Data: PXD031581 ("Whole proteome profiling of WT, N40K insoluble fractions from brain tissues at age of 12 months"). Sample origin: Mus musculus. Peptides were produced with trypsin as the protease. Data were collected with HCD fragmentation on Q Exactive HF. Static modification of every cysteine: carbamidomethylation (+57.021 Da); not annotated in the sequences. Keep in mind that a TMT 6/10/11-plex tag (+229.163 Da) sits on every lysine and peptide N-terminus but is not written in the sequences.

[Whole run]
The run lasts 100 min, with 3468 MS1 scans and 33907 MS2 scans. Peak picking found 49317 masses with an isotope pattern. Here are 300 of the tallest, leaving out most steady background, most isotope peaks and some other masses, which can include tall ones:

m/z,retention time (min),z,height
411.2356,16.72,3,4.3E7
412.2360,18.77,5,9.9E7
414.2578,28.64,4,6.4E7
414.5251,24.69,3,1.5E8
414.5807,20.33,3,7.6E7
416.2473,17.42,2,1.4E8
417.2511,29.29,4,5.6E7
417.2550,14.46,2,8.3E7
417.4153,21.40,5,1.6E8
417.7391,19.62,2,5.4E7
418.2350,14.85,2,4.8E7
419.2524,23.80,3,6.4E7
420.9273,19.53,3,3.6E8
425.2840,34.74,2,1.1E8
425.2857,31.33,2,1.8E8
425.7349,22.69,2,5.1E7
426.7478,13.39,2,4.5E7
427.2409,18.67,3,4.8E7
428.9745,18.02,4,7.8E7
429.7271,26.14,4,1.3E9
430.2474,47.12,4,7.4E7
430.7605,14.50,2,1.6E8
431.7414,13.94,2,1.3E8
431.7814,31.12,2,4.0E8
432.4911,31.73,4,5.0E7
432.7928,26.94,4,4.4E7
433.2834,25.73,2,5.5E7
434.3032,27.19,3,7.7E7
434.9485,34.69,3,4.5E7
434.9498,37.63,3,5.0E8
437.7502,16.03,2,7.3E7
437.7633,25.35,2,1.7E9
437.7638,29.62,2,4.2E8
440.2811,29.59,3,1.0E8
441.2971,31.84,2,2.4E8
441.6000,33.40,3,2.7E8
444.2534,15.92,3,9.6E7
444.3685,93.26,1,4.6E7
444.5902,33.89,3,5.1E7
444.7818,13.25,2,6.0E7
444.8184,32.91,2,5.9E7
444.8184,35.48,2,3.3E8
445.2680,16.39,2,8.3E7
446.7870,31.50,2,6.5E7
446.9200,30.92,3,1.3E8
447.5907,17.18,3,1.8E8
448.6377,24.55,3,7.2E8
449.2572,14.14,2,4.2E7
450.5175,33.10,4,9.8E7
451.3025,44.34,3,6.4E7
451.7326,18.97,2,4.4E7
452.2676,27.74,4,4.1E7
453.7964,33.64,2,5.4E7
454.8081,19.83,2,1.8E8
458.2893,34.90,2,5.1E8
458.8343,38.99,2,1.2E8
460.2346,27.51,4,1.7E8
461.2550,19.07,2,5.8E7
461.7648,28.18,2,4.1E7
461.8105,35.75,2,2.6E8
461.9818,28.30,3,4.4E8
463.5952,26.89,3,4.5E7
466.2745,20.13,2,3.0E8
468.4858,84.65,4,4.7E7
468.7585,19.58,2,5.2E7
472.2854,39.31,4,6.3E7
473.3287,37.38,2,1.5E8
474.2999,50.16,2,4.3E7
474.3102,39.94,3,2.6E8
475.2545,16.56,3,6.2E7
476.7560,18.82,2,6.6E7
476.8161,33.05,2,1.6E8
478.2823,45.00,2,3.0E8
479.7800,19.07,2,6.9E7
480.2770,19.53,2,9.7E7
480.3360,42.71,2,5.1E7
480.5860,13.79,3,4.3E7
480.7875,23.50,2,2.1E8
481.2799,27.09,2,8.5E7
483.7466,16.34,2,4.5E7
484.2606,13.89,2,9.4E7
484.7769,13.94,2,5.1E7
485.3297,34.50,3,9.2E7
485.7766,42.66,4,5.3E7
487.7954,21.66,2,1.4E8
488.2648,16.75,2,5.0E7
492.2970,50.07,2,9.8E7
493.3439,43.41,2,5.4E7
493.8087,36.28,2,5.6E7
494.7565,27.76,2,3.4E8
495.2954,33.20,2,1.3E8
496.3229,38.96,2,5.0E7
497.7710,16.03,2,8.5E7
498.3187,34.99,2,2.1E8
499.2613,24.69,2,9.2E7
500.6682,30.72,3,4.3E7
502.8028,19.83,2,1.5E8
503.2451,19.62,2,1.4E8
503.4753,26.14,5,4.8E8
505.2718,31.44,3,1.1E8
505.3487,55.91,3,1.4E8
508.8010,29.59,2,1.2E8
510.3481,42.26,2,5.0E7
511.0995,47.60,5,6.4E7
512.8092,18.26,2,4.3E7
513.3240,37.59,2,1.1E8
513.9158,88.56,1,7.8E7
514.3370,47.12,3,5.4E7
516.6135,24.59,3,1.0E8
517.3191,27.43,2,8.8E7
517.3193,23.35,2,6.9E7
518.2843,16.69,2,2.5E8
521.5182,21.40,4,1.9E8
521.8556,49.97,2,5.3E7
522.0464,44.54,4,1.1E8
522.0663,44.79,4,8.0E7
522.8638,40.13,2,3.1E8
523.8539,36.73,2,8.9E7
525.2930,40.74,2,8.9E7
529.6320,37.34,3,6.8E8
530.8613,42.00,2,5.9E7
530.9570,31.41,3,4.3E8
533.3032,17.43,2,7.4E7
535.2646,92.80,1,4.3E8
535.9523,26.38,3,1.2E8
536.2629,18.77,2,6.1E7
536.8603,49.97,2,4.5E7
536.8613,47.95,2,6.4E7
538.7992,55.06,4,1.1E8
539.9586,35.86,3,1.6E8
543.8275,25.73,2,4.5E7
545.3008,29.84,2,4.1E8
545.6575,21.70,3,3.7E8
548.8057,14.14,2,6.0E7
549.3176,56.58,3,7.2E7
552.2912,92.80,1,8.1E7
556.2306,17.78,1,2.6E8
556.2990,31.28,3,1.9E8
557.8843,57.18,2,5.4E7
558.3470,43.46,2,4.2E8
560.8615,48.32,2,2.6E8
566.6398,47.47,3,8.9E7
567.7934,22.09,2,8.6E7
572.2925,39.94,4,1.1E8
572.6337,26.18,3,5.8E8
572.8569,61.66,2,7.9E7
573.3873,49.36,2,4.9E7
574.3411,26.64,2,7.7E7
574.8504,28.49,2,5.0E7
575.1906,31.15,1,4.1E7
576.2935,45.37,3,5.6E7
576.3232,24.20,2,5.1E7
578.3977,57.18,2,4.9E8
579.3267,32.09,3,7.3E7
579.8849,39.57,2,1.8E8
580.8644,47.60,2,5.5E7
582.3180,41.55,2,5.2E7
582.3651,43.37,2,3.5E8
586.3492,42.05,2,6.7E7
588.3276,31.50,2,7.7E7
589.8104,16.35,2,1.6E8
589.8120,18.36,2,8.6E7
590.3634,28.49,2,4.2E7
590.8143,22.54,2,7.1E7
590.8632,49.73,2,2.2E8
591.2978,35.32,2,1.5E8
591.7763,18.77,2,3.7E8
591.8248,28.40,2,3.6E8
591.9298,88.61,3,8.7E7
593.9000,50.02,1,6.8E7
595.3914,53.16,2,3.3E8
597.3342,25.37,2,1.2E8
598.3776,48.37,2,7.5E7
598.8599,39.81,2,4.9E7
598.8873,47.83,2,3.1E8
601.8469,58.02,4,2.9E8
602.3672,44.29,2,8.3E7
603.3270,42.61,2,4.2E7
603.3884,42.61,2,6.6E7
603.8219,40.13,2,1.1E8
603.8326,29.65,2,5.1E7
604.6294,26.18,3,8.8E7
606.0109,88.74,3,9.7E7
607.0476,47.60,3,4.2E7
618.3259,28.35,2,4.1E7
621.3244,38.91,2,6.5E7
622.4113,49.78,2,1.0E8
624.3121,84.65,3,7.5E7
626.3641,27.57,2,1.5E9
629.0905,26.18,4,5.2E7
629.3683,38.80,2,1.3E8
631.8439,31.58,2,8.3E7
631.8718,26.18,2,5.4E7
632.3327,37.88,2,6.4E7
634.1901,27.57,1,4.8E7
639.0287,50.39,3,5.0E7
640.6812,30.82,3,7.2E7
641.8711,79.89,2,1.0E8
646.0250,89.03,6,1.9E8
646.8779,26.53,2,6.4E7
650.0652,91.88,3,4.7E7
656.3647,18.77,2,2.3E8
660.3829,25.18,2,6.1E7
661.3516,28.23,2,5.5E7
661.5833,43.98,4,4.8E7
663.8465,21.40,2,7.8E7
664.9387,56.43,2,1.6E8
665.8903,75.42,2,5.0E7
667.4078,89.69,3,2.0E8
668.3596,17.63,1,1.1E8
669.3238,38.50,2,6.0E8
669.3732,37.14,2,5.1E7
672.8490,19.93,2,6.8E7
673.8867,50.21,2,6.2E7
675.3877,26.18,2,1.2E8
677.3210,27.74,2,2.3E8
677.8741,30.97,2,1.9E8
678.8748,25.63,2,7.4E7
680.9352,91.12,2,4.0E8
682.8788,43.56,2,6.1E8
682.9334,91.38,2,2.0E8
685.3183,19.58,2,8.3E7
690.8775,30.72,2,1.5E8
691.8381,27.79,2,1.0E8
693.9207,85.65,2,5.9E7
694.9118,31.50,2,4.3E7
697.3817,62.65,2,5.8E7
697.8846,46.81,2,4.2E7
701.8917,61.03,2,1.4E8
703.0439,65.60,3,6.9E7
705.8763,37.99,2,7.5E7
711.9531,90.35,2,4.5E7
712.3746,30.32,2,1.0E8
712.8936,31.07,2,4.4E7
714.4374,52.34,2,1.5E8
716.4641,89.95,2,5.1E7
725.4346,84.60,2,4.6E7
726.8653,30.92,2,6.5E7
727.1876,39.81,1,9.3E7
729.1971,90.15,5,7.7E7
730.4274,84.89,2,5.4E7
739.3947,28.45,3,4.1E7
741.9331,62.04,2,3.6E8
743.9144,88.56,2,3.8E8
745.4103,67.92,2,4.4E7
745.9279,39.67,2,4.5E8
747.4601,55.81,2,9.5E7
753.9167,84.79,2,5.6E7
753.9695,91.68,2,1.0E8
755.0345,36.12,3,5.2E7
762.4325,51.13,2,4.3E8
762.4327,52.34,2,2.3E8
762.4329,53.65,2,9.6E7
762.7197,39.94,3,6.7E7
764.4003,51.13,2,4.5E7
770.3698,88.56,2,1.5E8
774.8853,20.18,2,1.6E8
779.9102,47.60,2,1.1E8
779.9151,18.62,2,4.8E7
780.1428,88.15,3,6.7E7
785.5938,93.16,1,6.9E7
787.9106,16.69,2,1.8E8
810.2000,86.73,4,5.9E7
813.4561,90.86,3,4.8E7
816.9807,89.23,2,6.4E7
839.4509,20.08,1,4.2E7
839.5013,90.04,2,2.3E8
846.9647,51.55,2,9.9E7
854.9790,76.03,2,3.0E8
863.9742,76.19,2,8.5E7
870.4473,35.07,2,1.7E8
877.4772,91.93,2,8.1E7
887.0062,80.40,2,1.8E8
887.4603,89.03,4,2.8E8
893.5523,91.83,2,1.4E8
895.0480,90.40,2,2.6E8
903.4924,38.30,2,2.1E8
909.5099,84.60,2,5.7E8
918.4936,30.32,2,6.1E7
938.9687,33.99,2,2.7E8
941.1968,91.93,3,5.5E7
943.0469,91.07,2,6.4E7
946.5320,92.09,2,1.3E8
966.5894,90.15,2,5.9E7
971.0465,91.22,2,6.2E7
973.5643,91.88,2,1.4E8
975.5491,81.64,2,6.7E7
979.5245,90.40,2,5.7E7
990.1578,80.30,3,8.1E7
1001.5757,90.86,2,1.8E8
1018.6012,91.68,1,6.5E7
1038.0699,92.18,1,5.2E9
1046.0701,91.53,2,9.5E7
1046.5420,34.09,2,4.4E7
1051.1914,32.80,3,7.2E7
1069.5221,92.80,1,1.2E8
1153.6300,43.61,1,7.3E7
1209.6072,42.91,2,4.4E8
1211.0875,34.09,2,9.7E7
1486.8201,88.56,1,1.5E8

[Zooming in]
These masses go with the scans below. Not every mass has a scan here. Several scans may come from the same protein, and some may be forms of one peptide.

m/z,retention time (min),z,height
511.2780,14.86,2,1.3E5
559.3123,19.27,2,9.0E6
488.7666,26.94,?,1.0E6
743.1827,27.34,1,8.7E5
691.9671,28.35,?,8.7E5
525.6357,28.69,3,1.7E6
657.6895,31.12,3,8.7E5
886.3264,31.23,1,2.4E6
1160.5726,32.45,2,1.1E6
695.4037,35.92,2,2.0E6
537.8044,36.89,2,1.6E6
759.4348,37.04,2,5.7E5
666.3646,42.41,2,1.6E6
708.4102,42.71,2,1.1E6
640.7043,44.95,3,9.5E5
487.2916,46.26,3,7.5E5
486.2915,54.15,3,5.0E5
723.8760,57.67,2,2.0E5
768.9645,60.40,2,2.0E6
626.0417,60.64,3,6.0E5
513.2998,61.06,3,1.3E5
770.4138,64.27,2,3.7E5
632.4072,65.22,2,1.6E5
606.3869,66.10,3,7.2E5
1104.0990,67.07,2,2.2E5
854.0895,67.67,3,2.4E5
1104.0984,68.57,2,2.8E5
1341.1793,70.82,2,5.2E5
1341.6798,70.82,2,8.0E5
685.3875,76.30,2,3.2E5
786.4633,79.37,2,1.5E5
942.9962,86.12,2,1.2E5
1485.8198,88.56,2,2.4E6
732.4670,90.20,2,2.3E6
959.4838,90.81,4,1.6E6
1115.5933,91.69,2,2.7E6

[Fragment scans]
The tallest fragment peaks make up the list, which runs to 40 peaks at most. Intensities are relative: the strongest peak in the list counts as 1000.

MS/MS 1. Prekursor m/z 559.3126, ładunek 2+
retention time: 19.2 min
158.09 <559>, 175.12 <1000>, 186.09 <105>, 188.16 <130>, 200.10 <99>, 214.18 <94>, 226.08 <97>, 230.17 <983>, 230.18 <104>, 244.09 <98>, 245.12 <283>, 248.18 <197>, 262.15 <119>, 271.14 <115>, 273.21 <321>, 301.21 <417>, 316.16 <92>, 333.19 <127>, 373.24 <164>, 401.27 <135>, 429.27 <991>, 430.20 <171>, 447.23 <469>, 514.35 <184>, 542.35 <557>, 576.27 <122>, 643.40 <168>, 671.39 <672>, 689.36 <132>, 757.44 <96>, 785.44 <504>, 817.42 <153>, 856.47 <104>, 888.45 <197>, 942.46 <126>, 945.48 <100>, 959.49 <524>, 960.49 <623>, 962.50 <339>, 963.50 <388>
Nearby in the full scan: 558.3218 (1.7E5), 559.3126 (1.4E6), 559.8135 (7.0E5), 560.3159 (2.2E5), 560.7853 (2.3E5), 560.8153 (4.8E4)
Fragment annotation:
158.09,y1-17
175.12,y1
186.09,internal NA
226.08,internal EN-18
230.17,whole tag
244.09,internal EN
245.12,y2-17
262.15,y2
273.21,a1
301.21,b1
316.16,y3-17
333.19,y3
401.27,a2
429.27,b2
430.20,y4-17
447.23,y4
514.35,a3
542.35,b3
576.27,y5
643.40,a4
671.39,b4
689.36,y6
757.44,a5
785.44,b5
817.42,y7
856.47,b6
Possible peptides: {"AQLENASR": "near certain, 99%"}

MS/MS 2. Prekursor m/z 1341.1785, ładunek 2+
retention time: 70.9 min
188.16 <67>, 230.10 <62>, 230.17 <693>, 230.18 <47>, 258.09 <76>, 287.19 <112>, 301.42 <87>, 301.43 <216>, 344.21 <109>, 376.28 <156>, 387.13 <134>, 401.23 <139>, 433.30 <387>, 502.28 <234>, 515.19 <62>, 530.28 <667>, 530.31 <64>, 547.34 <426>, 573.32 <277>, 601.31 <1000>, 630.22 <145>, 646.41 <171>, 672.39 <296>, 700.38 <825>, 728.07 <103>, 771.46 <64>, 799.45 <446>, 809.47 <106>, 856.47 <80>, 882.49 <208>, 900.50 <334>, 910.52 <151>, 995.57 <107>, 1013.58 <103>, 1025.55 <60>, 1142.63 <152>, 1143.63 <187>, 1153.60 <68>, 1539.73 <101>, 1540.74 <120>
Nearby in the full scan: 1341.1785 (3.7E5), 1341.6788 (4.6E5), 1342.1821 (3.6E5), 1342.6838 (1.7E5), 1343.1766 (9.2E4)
Fragment annotation:
230.10,internal PC-28
230.17,whole tag
258.09,internal PC
287.19,b1
344.21,b2
376.28,y1
387.13,internal EPC
401.23,b3
433.30,y2
502.28,a4
515.19,internal PCEGA
530.28,b4
530.31,y3-17
547.34,y3
573.32,a5
601.31,b5
630.22,internal PCEGAD
646.41,y4
672.39,a6
700.38,b6
771.46,a7
799.45,b7
809.47,y5
882.49,b8-18
900.50,b8
910.52,y6
995.57,b9-18
1013.58,b9
1025.55,y7
1142.63,b10
1143.63,b10 iso1
1153.60,y9
1539.73,y12
1540.74,y12 iso1
Possible peptides: {"GGGEAVVTLEPCEGADTYVNGK": "near certain, 99%"}

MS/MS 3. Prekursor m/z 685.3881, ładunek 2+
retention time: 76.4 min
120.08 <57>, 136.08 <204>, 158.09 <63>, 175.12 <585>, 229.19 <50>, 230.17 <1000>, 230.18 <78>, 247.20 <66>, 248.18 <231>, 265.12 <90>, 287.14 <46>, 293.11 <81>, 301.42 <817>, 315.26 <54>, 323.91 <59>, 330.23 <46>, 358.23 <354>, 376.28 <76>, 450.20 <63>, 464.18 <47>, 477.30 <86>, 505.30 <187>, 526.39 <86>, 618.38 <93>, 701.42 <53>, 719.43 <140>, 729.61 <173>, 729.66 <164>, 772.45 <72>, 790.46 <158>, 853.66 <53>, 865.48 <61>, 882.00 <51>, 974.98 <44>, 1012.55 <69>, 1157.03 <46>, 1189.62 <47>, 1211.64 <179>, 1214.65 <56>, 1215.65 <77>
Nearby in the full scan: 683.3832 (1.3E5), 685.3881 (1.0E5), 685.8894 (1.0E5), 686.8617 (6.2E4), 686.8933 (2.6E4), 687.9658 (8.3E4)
Fragment annotation:
120.08,imm. F
136.08,imm. Y
158.09,y1-17
175.12,y1
230.17,whole tag
287.14,y2-17
330.23,a1
358.23,b1
450.20,y3-17
477.30,a2
505.30,b2
618.38,b3
701.42,b4-18
719.43,b4
772.45,b5-18
790.46,b5
865.48,y7
1012.55,y8
Possible peptides: {"QFLTAIYER": "near certain, 99%"}

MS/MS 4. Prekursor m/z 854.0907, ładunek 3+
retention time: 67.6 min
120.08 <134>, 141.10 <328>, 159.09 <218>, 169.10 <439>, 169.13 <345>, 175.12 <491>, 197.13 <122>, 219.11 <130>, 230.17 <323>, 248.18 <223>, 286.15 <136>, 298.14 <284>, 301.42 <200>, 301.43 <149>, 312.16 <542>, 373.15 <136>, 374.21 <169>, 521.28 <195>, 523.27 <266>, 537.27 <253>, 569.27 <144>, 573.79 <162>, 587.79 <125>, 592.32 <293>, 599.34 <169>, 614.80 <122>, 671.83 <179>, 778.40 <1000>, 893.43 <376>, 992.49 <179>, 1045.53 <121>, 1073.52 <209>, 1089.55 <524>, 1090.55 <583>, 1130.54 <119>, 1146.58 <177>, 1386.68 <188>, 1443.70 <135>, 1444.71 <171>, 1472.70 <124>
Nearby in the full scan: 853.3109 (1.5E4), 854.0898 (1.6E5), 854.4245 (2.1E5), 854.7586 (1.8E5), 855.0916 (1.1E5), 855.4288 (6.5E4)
Fragment annotation:
120.08,imm. F
141.10,internal PA-28
159.09,imm. W
169.10,internal PA
169.13,internal PV-28
175.12,y1
197.13,internal PV
219.11,internal AF
230.17,whole tag
286.15,y2-17
298.14,internal PAE
312.16,internal PVD
373.15,internal DWA
374.21,y3
521.28,y4
537.27,b7(2+)
569.27,internal PVDWA
587.79,b8(2+)
592.32,y5
599.34,b3-17
671.83,b10(2+)
778.40,y6
893.43,y7
992.49,y8
1045.53,a7
1073.52,b7
1089.55,y9
1090.55,y9 iso1
1386.68,y12
Possible peptides: {"ERTPCAETPAEPVDWAFAQR": "near certain, 99%"}

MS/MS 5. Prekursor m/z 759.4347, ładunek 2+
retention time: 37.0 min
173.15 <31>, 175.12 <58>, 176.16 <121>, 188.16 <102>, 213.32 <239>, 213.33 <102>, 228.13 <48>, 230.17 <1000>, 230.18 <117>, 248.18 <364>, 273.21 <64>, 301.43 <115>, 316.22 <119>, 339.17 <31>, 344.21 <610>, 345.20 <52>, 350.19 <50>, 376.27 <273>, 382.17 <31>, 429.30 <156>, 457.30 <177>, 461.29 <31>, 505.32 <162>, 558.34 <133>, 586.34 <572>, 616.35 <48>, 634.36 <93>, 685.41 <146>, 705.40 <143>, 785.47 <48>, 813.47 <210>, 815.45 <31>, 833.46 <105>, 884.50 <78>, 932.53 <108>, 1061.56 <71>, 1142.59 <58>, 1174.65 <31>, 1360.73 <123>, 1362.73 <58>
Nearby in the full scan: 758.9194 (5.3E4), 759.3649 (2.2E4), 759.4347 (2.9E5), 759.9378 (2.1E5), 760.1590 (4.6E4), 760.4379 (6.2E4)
Fragment annotation:
228.13,internal VQ
230.17,whole tag
316.22,a1
344.21,b1
376.27,y1
429.30,a2
457.30,b2
505.32,y2
558.34,a3
586.34,b3
616.35,y3-18
634.36,y3
685.41,b4
705.40,y4
785.47,a5
813.47,b5
815.45,y5-18
833.46,y5
884.50,b6
932.53,y6
1061.56,y7
1142.59,b8
1174.65,y8
Possible peptides: {"NIEVQAEEK": "near certain, 99%"}

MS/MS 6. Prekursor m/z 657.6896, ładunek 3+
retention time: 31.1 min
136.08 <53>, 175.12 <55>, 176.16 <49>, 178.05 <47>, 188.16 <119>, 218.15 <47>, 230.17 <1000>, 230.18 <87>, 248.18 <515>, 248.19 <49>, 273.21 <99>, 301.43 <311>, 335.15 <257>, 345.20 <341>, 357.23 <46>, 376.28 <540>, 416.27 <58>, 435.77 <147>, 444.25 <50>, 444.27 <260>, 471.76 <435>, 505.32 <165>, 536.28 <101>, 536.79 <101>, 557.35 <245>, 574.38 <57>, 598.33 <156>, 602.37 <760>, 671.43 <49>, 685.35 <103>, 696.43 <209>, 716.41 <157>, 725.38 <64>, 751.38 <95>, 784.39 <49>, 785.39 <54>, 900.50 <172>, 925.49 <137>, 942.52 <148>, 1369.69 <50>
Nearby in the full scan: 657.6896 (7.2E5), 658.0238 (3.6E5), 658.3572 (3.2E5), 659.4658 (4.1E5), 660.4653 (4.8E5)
Fragment annotation:
230.17,whole tag
345.20,b1
357.23,b4(2+)
376.28,y1
416.27,a2
444.27,b2
471.76,b6(2+)
505.32,y2
536.28,b7(2+)
536.79,b7(2+) iso1
557.35,b3
602.37,y3
685.35,b10(2+)
696.43,b4-17
716.41,y4
900.50,y6
925.49,b6-17
942.52,b6
1369.69,b10
Possible peptides: {"DVLRNDEPSNPEK": "near certain, 99%"}

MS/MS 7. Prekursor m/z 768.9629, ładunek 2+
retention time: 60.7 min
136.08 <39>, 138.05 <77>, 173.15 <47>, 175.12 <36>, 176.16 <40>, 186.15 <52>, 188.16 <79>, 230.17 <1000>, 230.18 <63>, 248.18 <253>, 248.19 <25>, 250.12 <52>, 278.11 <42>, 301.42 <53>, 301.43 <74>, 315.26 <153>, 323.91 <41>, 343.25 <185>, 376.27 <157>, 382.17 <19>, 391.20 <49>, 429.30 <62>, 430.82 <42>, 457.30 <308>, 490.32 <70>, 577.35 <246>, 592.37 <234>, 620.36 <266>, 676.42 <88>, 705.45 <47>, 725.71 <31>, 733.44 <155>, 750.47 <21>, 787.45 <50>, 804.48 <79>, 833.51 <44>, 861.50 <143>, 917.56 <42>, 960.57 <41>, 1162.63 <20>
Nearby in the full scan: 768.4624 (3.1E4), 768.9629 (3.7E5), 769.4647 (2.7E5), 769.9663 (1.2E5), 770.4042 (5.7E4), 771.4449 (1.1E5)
Fragment annotation:
136.08,imm. Y
230.17,whole tag
250.12,internal NY-28
278.11,internal NY
315.26,a1
343.25,b1
376.27,y1
391.20,internal NYI
429.30,a2
457.30,b2
490.32,y2
577.35,y3
592.37,a3
620.36,b3
676.42,y4
705.45,a4
733.44,b4
787.45,y5-17
804.48,y5
833.51,a5
861.50,b5
917.56,y6
960.57,b6
Possible peptides: {"LNYIQVSNK": "near certain, 99%"}

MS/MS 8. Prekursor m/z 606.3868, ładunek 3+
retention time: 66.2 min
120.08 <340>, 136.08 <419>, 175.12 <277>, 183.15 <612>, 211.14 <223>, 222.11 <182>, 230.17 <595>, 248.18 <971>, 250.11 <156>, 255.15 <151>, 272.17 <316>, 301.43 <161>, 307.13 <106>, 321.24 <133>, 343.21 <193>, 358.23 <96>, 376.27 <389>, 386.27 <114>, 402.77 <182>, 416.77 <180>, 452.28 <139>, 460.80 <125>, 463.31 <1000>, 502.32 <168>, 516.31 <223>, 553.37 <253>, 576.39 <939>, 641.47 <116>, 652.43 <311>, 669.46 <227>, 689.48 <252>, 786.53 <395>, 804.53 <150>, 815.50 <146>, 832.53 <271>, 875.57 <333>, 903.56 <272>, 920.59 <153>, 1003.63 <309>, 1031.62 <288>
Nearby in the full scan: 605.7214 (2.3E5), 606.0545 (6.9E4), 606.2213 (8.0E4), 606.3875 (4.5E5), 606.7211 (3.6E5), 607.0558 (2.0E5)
Fragment annotation:
136.08,imm. Y
183.15,internal PI-28
211.14,internal PI
230.17,whole tag
376.27,y1
386.27,b1
416.77,b5(2+)
452.28,b6(2+)
463.31,y2
516.31,b7(2+)
553.37,b3-17
576.39,y3
641.47,a4
652.43,b4-17
669.46,b4
689.48,y4
786.53,y5
804.53,a5
815.50,b5-17
832.53,b5
875.57,a6
903.56,b6
1003.63,a7
1031.62,b7
Possible peptides: {"RIAVYAQPIISK": "near certain, 99%"}

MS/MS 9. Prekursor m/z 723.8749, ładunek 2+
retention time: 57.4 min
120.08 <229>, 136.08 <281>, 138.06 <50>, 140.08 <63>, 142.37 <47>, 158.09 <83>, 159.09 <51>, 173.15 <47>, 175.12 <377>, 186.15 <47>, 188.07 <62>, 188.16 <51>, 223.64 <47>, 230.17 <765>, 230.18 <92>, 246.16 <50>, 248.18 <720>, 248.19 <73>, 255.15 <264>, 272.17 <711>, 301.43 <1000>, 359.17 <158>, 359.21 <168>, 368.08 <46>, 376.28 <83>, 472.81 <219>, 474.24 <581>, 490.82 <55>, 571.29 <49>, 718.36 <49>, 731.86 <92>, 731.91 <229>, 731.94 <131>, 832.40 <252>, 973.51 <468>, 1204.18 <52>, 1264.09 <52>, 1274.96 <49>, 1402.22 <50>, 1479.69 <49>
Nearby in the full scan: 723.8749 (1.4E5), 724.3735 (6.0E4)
Fragment annotation:
120.08,imm. F
158.09,y1-17
175.12,y1
230.17,whole tag
255.15,y2-17
272.17,y2
359.17,internal PFN
359.21,b1
474.24,b2
571.29,b3
718.36,b4
832.40,b5
973.51,y8
Possible peptides: {"EDPFNLTEPR": "near certain, 99%"}

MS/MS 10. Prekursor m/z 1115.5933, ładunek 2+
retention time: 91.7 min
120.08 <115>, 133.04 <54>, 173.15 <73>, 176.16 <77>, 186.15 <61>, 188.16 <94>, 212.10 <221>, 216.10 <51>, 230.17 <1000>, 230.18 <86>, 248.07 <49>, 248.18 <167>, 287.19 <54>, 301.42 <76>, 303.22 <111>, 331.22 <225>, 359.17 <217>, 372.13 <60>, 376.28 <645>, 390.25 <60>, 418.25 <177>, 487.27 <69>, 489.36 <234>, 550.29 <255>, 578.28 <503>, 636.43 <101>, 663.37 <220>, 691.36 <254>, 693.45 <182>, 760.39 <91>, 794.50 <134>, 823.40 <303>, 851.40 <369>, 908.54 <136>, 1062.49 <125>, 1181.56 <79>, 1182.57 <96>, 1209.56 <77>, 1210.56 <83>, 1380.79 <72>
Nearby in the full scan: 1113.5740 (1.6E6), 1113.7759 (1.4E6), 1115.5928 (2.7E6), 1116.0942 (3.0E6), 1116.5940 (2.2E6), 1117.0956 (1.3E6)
Fragment annotation:
120.08,imm. F
133.04,imm. C(cam)
212.10,internal PN
216.10,internal NT
230.17,whole tag
248.07,internal SC
303.22,a1
331.22,b1
359.17,internal PNF
372.13,internal CPN
376.28,y1
390.25,a2
418.25,b2
489.36,y2
550.29,a3
578.28,b3
636.43,y3
663.37,a4
691.36,b4
693.45,y4
794.50,y5
823.40,a5
851.40,b5
908.54,y6
1062.49,b7
1181.56,a8
1182.57,a8 iso1
1209.56,b8
1210.56,b8 iso1
Possible peptides: {"TSCLCPNFINTGFIK": "near certain, 99%"}

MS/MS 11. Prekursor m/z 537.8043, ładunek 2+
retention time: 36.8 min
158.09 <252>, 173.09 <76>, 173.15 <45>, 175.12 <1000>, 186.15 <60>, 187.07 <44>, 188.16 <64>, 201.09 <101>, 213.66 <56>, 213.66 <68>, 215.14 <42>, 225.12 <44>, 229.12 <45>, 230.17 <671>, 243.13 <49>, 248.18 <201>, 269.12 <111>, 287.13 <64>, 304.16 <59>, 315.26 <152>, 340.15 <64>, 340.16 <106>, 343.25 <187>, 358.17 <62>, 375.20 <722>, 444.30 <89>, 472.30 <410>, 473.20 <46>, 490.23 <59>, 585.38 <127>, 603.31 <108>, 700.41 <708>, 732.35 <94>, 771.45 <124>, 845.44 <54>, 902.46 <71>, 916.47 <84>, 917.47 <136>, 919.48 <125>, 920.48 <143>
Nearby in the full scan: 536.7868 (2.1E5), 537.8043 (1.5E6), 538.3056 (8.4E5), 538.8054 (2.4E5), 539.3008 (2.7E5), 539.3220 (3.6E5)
Fragment annotation:
158.09,y1-17
173.09,internal AE-28
175.12,y1
187.07,internal DA
201.09,internal AE
215.14,internal EL-28
225.12,internal EL-18
229.12,internal LD
230.17,whole tag
243.13,internal EL
287.13,y2-17
304.16,y2
315.26,a1
343.25,b1
358.17,y3-17
375.20,y3
444.30,a2
472.30,b2
473.20,y4-17
490.23,y4
585.38,b3
603.31,y5
700.41,b4
732.35,y6
771.45,b5
Possible peptides: {"LELDAER": "near certain, 99%"}

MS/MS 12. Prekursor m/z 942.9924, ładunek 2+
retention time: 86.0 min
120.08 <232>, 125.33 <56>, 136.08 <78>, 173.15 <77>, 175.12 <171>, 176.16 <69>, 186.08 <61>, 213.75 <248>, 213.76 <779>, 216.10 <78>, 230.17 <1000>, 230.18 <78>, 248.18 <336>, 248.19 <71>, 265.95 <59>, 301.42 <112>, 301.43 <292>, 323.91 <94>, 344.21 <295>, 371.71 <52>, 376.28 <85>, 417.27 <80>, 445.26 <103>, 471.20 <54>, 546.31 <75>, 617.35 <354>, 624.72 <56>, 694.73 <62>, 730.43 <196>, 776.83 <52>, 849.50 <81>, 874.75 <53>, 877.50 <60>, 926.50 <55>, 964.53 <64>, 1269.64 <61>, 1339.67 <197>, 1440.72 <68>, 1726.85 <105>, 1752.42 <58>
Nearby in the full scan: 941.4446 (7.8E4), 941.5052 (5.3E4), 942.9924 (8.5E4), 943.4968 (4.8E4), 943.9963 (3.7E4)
Fragment annotation:
120.08,imm. F
175.12,y1
230.17,whole tag
344.21,b1
417.27,a2
445.26,b2
546.31,b3
617.35,b4
730.43,b5
849.50,a6
877.50,b6
964.53,b7
1339.67,y12
1440.72,y13
Possible peptides: {"NTTALFSQFVSGNNR": "near certain, 99%"}

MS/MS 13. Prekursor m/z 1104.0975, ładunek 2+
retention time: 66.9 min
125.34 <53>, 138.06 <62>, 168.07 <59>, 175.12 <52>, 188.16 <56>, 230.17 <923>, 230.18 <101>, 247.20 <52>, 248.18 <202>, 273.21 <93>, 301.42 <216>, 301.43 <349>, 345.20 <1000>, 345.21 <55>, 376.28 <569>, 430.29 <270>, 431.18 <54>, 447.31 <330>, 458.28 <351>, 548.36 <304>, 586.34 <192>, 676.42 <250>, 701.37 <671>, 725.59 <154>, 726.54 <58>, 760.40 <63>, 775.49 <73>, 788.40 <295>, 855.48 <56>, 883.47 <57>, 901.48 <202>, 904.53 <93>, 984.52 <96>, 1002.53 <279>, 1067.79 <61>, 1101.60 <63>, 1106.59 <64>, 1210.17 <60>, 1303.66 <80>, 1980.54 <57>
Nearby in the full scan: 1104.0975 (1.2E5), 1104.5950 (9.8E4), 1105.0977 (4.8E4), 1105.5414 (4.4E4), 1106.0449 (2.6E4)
Fragment annotation:
230.17,whole tag
345.20,b1
376.28,y1
430.29,a2
431.18,internal VSN[Deamidated]E
447.31,y2
458.28,b2
548.36,y3
586.34,b3
676.42,y4
701.37,b4
760.40,a5
775.49,y5
788.40,b5
883.47,b6-18
901.48,b6
904.53,y6
984.52,b7-18
1002.53,b7
1101.60,b8
1106.59,y8
1303.66,b10
Possible peptides: {"DIQDSLTVSN[Deamidated]EVQTAK": "near certain, 98%"}

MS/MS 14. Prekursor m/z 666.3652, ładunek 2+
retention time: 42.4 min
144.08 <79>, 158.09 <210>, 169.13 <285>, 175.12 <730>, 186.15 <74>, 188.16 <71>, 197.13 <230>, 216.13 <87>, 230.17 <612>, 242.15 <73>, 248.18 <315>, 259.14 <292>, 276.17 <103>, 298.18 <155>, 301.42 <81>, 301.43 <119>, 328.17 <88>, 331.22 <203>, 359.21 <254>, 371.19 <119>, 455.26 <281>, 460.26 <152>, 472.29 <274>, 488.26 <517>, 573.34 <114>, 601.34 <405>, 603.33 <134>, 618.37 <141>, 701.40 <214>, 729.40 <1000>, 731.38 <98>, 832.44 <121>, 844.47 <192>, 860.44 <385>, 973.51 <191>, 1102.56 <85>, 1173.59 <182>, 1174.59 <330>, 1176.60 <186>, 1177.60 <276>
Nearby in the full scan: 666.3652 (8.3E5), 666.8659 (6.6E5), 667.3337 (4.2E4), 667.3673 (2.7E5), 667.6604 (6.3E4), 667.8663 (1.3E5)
Fragment annotation:
158.09,y1-17
169.13,internal PV-28
175.12,y1
197.13,internal PV
230.17,whole tag
242.15,internal LQ
259.14,y2-17
276.17,y2
298.18,internal PVT
328.17,internal MPV
331.22,a1
359.21,b1
371.19,internal ELQ
455.26,y4-17
460.26,a2
472.29,y4
488.26,b2
573.34,a3
601.34,b3
603.33,y5
701.40,a4
729.40,b4
731.38,y6
832.44,a5
844.47,y7
860.44,b5
973.51,y8
Possible peptides: {"EELQMPVTR": "near certain, 99%"}

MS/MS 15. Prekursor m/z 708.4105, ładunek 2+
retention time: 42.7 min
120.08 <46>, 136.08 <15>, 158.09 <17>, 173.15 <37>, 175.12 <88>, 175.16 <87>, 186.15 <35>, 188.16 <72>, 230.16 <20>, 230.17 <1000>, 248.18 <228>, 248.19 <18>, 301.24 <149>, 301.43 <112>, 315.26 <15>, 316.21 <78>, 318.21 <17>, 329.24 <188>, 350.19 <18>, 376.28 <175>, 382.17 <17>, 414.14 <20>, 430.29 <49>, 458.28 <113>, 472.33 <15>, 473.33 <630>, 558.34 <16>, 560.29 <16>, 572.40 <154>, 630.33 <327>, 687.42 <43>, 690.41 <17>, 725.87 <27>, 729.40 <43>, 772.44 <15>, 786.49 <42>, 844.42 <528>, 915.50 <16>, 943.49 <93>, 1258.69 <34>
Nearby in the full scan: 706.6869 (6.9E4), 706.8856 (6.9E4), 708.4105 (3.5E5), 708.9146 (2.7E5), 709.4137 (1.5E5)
Fragment annotation:
230.17,whole tag
301.24,a1
329.24,b1
376.28,y1
430.29,a2
458.28,b2
473.33,y2
572.40,y3
630.33,b4
687.42,y4
729.40,b5
786.49,y5
844.42,b6
915.50,a7
943.49,b7
Possible peptides: {"VEGDVDVPK": "near certain, 99%"}

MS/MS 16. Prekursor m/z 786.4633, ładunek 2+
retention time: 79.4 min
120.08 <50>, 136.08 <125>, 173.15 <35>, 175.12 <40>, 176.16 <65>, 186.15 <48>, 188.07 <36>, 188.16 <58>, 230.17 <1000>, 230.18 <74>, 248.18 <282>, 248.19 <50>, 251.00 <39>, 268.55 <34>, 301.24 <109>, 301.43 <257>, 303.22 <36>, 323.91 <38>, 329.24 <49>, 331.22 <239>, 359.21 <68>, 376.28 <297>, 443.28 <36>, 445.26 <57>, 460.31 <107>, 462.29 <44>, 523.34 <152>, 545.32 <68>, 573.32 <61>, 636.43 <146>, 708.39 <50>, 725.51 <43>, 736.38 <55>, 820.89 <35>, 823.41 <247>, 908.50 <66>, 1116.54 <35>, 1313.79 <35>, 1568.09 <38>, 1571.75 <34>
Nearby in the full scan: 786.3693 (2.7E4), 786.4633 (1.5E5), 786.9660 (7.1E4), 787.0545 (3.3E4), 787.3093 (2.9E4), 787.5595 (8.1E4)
Fragment annotation:
120.08,imm. F
136.08,imm. Y
230.17,whole tag
303.22,a1
331.22,b1
376.28,y1
445.26,b2
523.34,y2
545.32,a3
573.32,b3
636.43,y3
708.39,a4
736.38,b4
823.41,b5
Possible peptides: {"TNQYSILFK": "near certain, 99%"}

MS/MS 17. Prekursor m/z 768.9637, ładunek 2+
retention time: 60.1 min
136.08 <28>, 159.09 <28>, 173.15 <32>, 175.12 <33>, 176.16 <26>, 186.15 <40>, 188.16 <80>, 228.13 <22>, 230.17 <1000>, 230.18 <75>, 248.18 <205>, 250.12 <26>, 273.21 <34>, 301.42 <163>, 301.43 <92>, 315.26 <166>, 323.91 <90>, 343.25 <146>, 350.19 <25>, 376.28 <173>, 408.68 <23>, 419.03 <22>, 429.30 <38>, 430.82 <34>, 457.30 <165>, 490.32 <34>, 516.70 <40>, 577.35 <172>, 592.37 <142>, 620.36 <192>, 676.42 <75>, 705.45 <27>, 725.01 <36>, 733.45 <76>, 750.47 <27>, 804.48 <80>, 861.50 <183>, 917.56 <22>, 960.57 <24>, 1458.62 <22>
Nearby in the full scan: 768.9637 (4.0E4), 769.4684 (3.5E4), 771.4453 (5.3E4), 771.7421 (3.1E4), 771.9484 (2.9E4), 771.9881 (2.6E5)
The same precursor as scan 7. The peaks in common include scan 7's b5, b6, y1, y2, y3, y4, y5 and y6.
Fragment annotation:
136.08,imm. Y
228.13,internal QV
230.17,whole tag
315.26,a1
343.25,b1
376.28,y1
429.30,a2
457.30,b2
490.32,y2
577.35,y3
592.37,a3
620.36,b3
676.42,y4
705.45,a4
733.45,b4
804.48,y5
861.50,b5
917.56,y6
960.57,b6
Possible peptides: {"LNYIQVSNK": "near certain, 99%"}

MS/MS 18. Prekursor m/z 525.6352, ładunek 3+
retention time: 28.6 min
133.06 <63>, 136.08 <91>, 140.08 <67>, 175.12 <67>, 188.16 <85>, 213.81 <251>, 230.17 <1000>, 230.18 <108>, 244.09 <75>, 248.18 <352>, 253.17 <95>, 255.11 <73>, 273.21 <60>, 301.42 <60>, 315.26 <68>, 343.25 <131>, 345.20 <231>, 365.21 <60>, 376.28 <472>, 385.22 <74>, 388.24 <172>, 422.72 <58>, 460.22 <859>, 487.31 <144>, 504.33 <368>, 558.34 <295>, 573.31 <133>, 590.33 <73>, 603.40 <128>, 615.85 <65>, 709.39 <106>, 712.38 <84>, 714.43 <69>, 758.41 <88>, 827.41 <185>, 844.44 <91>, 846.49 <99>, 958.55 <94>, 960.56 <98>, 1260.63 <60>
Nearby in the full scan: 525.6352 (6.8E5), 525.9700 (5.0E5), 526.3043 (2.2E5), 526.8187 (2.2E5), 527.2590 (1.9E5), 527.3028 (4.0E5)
Fragment annotation:
230.17,whole tag
244.09,internal DQ
345.20,b1
365.21,b4(2+)
376.28,y1
385.22,internal DLR
422.72,b5(2+)
460.22,b2
487.31,y2-17
504.33,y2
558.34,y7(2+)
573.31,b3
603.40,y3
615.85,y8(2+)
712.38,b4-17
714.43,y4-17
827.41,b5-17
844.44,b5
846.49,y5
Possible peptides: {"DDLRDQVQK": "near certain, 99%"}

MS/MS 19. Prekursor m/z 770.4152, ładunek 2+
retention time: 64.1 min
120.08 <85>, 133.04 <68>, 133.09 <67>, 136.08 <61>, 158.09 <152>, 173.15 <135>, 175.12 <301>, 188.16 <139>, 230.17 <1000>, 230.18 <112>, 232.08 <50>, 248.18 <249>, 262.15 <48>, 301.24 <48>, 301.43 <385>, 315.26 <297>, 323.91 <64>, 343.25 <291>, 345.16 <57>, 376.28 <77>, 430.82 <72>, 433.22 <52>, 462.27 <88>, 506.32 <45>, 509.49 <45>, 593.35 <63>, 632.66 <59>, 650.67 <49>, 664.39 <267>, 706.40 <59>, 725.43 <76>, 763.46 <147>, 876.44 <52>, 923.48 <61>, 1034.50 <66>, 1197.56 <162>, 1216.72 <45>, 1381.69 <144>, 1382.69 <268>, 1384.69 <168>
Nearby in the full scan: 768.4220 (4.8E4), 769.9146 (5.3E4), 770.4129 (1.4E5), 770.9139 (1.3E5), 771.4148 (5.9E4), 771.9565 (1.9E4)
Fragment annotation:
133.04,imm. C(cam)
136.08,imm. Y
158.09,y1-17
175.12,y1
230.17,whole tag
262.15,y2
315.26,a1
343.25,b1
345.16,internal CAL
433.22,y4
506.32,b2
593.35,b3
664.39,b4
763.46,b5
876.44,y8
923.48,b6
1034.50,y10
1197.56,y11
Possible peptides: {"LYSAVCALGNSR": "near certain, 99%"}

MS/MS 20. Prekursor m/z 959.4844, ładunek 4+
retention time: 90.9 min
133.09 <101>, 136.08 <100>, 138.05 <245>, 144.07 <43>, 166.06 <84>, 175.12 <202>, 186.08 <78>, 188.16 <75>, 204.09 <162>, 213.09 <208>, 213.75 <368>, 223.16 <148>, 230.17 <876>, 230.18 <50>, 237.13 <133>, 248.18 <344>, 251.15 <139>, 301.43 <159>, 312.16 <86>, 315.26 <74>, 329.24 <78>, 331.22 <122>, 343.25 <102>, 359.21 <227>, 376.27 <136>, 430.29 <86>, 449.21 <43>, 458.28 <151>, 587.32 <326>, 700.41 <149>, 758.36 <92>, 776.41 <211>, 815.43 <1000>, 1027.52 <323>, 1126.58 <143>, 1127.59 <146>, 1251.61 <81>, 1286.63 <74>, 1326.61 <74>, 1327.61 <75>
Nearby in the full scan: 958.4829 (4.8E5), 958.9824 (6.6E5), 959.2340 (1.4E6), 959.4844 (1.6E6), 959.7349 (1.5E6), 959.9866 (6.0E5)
Fragment annotation:
136.08,imm. Y
175.12,y1
213.09,internal DP
223.16,internal HL-28
230.17,whole tag
237.13,internal VH
251.15,internal HL
312.16,internal PDV
331.22,a1
359.21,b1
430.29,a2
449.21,internal PDVH
458.28,b2
587.32,b3
700.41,b4
776.41,y6
815.43,b5
1027.52,b7
1126.58,b8
1127.59,b8 iso1
1326.61,y12
1327.61,y12 iso1
Possible peptides: {"EVELDPDVHLEDIADKTEGYSGADITNICR via the M+2 peak": "very likely, 90%"}

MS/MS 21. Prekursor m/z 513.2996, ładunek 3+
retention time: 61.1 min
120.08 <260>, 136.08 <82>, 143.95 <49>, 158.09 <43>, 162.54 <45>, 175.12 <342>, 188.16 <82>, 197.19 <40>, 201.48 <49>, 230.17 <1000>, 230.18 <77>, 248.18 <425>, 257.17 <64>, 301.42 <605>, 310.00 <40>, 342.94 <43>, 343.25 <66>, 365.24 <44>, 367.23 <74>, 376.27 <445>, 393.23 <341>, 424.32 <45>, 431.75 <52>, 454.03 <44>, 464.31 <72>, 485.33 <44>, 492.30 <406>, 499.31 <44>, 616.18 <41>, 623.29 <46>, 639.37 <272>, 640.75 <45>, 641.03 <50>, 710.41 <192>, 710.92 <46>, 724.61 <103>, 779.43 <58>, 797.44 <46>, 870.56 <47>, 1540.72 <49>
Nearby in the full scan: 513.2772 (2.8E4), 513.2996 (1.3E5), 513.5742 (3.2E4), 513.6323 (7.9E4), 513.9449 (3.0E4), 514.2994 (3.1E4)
Fragment annotation:
120.08,imm. F
136.08,imm. Y
230.17,whole tag
257.17,y2(2+)
365.24,a1
376.27,y1
393.23,b1
464.31,a2
492.30,b2
639.37,b3
710.41,b4
779.43,b5-18
797.44,b5
Possible peptides: {"YVFASLDHK": "near certain, 99%"}

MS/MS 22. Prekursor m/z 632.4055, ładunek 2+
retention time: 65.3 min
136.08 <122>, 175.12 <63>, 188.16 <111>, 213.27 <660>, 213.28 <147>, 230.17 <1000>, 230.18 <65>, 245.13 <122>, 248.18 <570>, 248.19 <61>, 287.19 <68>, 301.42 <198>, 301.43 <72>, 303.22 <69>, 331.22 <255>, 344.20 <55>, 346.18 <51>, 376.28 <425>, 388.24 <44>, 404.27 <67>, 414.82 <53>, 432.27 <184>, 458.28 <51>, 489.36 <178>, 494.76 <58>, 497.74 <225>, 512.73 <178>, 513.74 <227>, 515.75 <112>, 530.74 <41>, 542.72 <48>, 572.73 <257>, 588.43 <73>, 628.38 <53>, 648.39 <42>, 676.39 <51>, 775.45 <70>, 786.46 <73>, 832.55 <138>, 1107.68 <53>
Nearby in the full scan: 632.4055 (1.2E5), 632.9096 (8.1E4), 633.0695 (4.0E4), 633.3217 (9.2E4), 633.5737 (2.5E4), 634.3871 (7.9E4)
Fragment annotation:
230.17,whole tag
303.22,a1
331.22,b1
344.20,internal PFV
346.18,internal TPF
376.28,y1
404.27,a2
432.27,b2
489.36,y2
588.43,y3
648.39,a4
676.39,b4
775.45,b5
832.55,y5
Possible peptides: {"TTPFVIK": "near certain, 98%"}

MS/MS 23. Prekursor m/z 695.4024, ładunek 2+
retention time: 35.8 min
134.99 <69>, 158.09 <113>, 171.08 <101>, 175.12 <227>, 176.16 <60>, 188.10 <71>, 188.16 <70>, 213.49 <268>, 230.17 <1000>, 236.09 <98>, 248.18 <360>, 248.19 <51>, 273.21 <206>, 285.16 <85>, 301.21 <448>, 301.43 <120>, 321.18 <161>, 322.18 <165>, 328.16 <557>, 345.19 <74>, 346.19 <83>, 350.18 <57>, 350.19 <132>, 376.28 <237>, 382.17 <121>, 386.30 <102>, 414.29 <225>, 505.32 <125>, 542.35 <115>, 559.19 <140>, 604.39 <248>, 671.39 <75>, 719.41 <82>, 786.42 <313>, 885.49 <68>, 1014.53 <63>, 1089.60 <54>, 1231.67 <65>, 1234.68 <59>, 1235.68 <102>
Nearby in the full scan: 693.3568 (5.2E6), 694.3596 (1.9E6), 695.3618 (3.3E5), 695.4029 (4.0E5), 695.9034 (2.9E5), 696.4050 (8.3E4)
Fragment annotation:
230.17,whole tag
273.21,a1
301.21,b1
376.28,y1
386.30,a2
414.29,b2
505.32,y2
542.35,b3
604.39,y3
671.39,b4
719.41,y4
786.42,b5
885.49,b6
1014.53,b7
1089.60,y7
Possible peptides: {"ALQEDVEK": "near certain, 99%"}

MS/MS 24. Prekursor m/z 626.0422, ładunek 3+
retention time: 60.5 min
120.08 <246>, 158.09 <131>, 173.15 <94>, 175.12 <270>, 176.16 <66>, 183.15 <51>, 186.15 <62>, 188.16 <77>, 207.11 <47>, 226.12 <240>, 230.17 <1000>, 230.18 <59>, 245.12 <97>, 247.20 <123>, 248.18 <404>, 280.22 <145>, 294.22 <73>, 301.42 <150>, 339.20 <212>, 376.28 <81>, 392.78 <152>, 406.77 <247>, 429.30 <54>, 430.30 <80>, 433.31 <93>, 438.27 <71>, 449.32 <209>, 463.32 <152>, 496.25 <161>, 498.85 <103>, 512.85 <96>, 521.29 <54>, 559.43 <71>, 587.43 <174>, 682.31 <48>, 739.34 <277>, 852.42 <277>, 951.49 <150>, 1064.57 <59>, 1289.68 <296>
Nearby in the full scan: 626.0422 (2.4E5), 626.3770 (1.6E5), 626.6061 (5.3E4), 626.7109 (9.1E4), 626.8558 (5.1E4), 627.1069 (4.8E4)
Fragment annotation:
120.08,imm. F
158.09,y1-17
175.12,y1
226.12,internal PQ
230.17,whole tag
245.12,y2-17
294.22,b1(2+)
339.20,internal PQL
406.77,b3(2+)
438.27,internal PQLV
463.32,b4(2+)
496.25,y4
512.85,b5(2+)
559.43,a1
587.43,b1
682.31,y6
739.34,y7
852.42,y8
951.49,y9
1064.57,y10
1289.68,y12
Possible peptides: {"KPQLVIGGESFSR": "near certain, 99%"}

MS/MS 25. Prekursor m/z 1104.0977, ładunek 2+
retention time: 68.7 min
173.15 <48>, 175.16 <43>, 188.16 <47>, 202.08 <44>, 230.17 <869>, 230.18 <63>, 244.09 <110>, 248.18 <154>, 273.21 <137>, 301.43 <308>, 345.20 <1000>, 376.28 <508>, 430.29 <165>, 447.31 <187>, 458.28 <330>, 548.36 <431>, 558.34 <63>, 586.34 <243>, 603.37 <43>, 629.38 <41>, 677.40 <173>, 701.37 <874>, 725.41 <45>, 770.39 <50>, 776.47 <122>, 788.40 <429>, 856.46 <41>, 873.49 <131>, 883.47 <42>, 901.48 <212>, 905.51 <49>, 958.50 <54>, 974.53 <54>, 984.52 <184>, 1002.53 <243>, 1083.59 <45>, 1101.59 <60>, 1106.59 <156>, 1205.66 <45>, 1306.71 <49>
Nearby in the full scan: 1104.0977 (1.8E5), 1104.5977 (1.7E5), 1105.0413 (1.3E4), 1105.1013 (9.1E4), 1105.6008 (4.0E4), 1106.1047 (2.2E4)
The same precursor as scan 13, but 2 min later. A modification may sit on another residue here, which would move the fragments between the two sites. Shared peaks include that scan's b5, b6, b7, b8, y1, y2, y3 and y8.
Fragment annotation:
202.08,internal SN
230.17,whole tag
244.09,internal QD
345.20,b1
376.28,y1
430.29,a2
447.31,y2
458.28,b2
548.36,y3
558.34,a3
586.34,b3
677.40,y4
701.37,b4
770.39,b5-18
776.47,y5
788.40,b5
873.49,a6
883.47,b6-18
901.48,b6
905.51,y6
974.53,a7
984.52,b7-18
1002.53,b7
1083.59,b8-18
1101.59,b8
1106.59,y8
1205.66,y9
1306.71,y10
Possible peptides: {"DIQDSLTVSNEVQ[Deamidated]TAK": "near certain, 99%"}

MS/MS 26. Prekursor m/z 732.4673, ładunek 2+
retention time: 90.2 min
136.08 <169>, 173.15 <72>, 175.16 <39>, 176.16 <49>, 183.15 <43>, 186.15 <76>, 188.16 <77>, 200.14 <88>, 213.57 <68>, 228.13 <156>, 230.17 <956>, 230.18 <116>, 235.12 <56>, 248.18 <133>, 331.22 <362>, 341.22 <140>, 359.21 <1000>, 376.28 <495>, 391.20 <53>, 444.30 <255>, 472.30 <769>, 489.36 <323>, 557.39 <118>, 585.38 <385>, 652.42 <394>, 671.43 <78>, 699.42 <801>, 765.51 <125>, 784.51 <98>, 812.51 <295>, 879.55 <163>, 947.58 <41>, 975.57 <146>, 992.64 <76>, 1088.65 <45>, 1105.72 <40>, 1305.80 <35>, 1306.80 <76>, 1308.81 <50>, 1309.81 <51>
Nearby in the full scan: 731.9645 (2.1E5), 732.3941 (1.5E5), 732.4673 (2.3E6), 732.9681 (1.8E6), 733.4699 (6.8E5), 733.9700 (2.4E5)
Fragment annotation:
136.08,imm. Y
200.14,internal IN-28
228.13,internal IN
230.17,whole tag
331.22,a1
341.22,internal LIN
359.21,b1
376.28,y1
391.20,internal NIY
444.30,a2
472.30,b2
489.36,y2
557.39,a3
585.38,b3
652.42,y3
671.43,a4
699.42,b4
765.51,y4
784.51,a5
812.51,b5
879.55,y5
947.58,a6
975.57,b6
992.64,y6
1088.65,b7
1105.72,y7
Possible peptides: {"ELINIYLK": "near certain, 99%"}

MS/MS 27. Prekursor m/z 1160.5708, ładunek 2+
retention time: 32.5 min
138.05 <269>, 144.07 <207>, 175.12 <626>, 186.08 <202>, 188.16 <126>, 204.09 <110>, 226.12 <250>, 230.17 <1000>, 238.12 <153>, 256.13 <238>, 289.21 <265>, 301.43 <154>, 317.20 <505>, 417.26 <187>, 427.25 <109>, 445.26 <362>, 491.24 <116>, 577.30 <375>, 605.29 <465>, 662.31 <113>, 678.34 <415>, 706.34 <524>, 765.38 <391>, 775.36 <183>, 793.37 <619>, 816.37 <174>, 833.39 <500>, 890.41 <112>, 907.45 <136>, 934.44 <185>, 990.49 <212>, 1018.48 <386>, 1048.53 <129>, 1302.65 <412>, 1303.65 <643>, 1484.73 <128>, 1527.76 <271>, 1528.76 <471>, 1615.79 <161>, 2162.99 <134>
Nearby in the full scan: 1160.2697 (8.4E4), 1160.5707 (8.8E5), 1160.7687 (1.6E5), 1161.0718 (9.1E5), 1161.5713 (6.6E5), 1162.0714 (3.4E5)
Fragment annotation:
175.12,y1
226.12,internal PQ
230.17,whole tag
238.12,internal PGT-18
256.13,internal PGT
289.21,a1
317.20,b1
417.26,a2
427.25,b2-18
445.26,b2
491.24,y4
577.30,a3
605.29,b3
678.34,a4
706.34,b4
765.38,a5
775.36,b5-18
793.37,b5
816.37,y8-17
833.39,y8
890.41,b6
934.44,y9
990.49,a7
1018.48,b7
1302.65,y13
1303.65,y13 iso1
1527.76,y15
1528.76,y15 iso1
Possible peptides: {"SQCTSPQPGTITPSASGCVR": "near certain, 99%"}

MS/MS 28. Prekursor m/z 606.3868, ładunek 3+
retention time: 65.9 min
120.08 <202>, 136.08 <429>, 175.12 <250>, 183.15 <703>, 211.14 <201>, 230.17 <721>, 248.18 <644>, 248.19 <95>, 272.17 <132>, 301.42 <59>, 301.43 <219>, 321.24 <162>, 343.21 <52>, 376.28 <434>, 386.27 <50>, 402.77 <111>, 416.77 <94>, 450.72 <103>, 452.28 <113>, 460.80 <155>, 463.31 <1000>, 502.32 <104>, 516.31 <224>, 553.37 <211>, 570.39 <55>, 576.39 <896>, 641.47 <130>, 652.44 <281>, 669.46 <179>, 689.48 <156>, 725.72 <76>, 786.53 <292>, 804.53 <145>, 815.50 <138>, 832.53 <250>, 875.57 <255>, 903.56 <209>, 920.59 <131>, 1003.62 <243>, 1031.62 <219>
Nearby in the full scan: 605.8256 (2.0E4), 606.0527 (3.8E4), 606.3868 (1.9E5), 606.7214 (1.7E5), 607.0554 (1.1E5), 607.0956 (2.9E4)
Same precursor as scan 8 and at about the same time. The peaks in common include scan 8's b6(2+), b7, b7(2+), y1, y2, y3, y4 and y5.
Fragment annotation:
136.08,imm. Y
183.15,internal PI-28
211.14,internal PI
230.17,whole tag
376.28,y1
386.27,b1
416.77,b5(2+)
452.28,b6(2+)
463.31,y2
516.31,b7(2+)
553.37,b3-17
570.39,b3
576.39,y3
641.47,a4
652.44,b4-17
669.46,b4
689.48,y4
786.53,y5
804.53,a5
815.50,b5-17
832.53,b5
875.57,a6
903.56,b6
1003.62,a7
1031.62,b7
Possible peptides: {"RIAVYAQPIISK": "near certain, 99%"}

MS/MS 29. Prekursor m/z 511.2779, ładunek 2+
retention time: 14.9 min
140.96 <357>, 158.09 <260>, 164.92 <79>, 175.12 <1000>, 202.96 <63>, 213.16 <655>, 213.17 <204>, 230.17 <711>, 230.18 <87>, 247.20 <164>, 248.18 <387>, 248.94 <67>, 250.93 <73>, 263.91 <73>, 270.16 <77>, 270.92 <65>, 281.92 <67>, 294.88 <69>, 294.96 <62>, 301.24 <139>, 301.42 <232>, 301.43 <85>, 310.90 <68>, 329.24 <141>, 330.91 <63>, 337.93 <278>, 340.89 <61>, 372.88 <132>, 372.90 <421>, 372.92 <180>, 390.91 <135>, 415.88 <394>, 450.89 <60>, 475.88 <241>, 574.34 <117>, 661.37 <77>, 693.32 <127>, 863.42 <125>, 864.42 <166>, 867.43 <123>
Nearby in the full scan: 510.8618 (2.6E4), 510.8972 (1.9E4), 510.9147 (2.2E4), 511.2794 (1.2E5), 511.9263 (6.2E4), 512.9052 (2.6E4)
Fragment annotation:
158.09,y1-17
175.12,y1
230.17,whole tag
301.24,a1
329.24,b1
574.34,b4
661.37,b5
693.32,y7
Possible peptides: {"VTSGSADR": "very likely, 95%"}

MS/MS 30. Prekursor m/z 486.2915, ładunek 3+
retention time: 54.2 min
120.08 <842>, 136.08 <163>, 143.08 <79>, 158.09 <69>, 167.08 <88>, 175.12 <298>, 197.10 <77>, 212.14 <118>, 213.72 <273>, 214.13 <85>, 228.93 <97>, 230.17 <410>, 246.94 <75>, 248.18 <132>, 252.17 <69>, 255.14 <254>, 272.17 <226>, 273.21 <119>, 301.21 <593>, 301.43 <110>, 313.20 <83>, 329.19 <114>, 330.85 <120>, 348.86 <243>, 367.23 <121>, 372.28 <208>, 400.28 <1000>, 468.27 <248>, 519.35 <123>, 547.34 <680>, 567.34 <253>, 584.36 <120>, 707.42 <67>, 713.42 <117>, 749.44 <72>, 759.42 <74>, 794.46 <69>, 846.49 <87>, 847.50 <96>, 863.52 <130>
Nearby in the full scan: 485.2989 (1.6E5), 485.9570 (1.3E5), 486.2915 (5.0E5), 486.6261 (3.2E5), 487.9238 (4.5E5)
Fragment annotation: none made
Possible peptides: no reliable match

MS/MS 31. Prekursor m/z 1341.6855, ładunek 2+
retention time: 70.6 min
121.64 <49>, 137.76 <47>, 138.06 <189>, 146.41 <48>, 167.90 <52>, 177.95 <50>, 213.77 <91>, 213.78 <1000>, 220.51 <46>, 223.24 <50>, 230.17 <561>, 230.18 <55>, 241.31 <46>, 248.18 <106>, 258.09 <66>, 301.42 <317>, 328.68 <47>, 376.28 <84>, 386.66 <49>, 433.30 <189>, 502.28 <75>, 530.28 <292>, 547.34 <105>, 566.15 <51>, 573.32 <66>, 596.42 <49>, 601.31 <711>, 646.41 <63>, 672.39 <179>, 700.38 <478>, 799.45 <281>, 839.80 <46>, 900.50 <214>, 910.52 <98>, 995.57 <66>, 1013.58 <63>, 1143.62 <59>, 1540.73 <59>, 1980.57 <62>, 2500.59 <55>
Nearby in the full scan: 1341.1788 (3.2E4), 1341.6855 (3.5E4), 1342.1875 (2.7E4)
Fragment annotation:
230.17,whole tag
258.09,internal PC
376.28,y1
433.30,y2
502.28,a4
530.28,b4
547.34,y3
573.32,a5
601.31,b5
646.41,y4
672.39,a6
700.38,b6
799.45,b7
900.50,b8
910.52,y6
995.57,b9-18
1013.58,b9
Possible peptides: {"GGGEAVVTLEPCEGADTYVNGK via the M+1 peak": "near certain, 99%"}

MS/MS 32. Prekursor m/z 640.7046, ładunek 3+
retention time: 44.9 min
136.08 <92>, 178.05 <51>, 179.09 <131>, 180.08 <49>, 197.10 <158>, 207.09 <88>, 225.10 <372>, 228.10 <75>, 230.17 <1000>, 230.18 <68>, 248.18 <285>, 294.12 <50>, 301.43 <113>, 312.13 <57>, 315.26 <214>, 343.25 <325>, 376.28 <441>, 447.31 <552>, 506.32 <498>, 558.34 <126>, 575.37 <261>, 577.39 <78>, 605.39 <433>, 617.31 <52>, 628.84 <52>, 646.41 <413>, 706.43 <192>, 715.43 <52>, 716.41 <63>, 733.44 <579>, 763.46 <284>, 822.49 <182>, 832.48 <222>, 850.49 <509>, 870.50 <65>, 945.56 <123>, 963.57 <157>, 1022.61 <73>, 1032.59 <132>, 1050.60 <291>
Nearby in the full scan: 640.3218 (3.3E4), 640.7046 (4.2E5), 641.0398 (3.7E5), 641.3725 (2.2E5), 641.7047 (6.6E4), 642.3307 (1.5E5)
Fragment annotation:
136.08,imm. Y
197.10,internal SH-28
207.09,internal SH-18
225.10,internal SH
230.17,whole tag
294.12,internal SHS-18
312.13,internal SHS
315.26,a1
343.25,b1
376.28,y1
447.31,y2
506.32,b2
558.34,y3-17
575.37,y3
577.39,a3
605.39,b3
628.84,b10-18(2+)
646.41,y4
706.43,b4
715.43,y5-18
716.41,y5-17
733.44,y5
763.46,b5
822.49,a6
832.48,b6-18
850.49,b6
870.50,y6
945.56,b7-18
963.57,b7
1022.61,a8
1032.59,b8-18
1050.60,b8
Possible peptides: {"IYVTGSLSHSAQAK": "near certain, 99%"}

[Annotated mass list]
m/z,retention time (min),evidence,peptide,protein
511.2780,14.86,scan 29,VTSGSADR,Glyr1
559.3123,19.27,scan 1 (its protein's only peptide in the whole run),AQLENASR,Epb41l4b (rests on one peptide)
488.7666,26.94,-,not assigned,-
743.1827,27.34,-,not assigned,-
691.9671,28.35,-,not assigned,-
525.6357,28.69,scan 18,DDLRDQVQK,Cep250
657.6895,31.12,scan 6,DVLRNDEPSNPEK,Ryr3
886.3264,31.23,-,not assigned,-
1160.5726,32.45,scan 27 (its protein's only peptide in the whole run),SQCTSPQPGTITPSASGCVR,Stox2 (rests on one peptide)
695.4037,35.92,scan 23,ALQEDVEK,Cep250
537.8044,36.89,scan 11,LELDAER,Cep250
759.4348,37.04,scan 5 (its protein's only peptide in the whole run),NIEVQAEEK,Zcchc7 (rests on one peptide)
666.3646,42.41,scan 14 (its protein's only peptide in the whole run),EELQMPVTR,Katnal1 (rests on one peptide)
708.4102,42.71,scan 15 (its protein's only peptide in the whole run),VEGDVDVPK,Gsdma (rests on one peptide)
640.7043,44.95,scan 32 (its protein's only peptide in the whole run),IYVTGSLSHSAQAK,Vtn (rests on one peptide)
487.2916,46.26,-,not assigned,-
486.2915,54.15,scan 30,not assigned,-
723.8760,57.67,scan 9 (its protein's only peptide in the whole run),EDPFNLTEPR,Znf281 (rests on one peptide)
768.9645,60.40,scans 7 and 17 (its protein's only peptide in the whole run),LNYIQVSNK,Dzank1 (rests on one peptide)
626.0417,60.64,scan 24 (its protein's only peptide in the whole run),KPQLVIGGESFSR,Abhd3 (rests on one peptide)
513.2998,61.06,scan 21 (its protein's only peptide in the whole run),YVFASLDHK,Akap13 (rests on one peptide)
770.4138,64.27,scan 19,LYSAVCALGNSR,Ryr3
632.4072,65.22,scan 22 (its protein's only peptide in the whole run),TTPFVIK,Ifnar2 (rests on one peptide)
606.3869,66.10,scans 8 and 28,RIAVYAQPIISK,Ryr3
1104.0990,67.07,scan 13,DIQDSLTVSN[Deamidated]EVQTAK,Capza2
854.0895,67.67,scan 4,ERTPCAETPAEPVDWAFAQR,Kif1a
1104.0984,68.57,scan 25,DIQDSLTVSNEVQ[Deamidated]TAK,Capza2
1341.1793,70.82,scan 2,GGGEAVVTLEPCEGADTYVNGK,Kif1a
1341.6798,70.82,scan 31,GGGEAVVTLEPCEGADTYVNGK via the M+1 peak,Kif1a
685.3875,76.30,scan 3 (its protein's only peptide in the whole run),QFLTAIYER,Efcab6 (rests on one peptide)
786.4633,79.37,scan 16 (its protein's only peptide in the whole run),TNQYSILFK,Skic8 (rests on one peptide)
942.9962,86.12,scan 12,NTTALFSQFVSGNNR,Ryr3
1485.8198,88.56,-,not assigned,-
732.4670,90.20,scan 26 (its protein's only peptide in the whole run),ELINIYLK,Nmt2 (rests on one peptide)
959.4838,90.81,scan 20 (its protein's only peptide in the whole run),EVELDPDVHLEDIADKTEGYSGADITNICR via the M+2 peak,Katnal1 (rests on one peptide)
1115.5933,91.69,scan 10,TSCLCPNFINTGFIK,Hsd17b11

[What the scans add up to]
- Scans 2, 4 and 31: 2 peptides of Kinesin-like protein KIF1A (Kif1a, P33173). These scans cover residues 549-570 and 605-624 of its 1695 residues.
- Scans 6, 8, 12, 19 and 28: 4 peptides of Ryanodine receptor 3 (Ryr3, A2AGL3). These scans cover residues 413-427, 1564-1575, 3192-3203 and 3427-3439 of its 4863 residues.
- Scans 11, 18 and 23: 3 peptides of Centrosome-associated protein CEP250 (Cep250, Q60952). These scans cover residues 132-139, 814-820 and 1252-1260 of its 2414 residues.
- Scans 14 and 20: 2 peptides of Katanin p60 ATPase-containing subunit A-like 1 (Katnal1, Q8K0T4). These scans cover residues 394-423 and 448-456 of its 488 residues.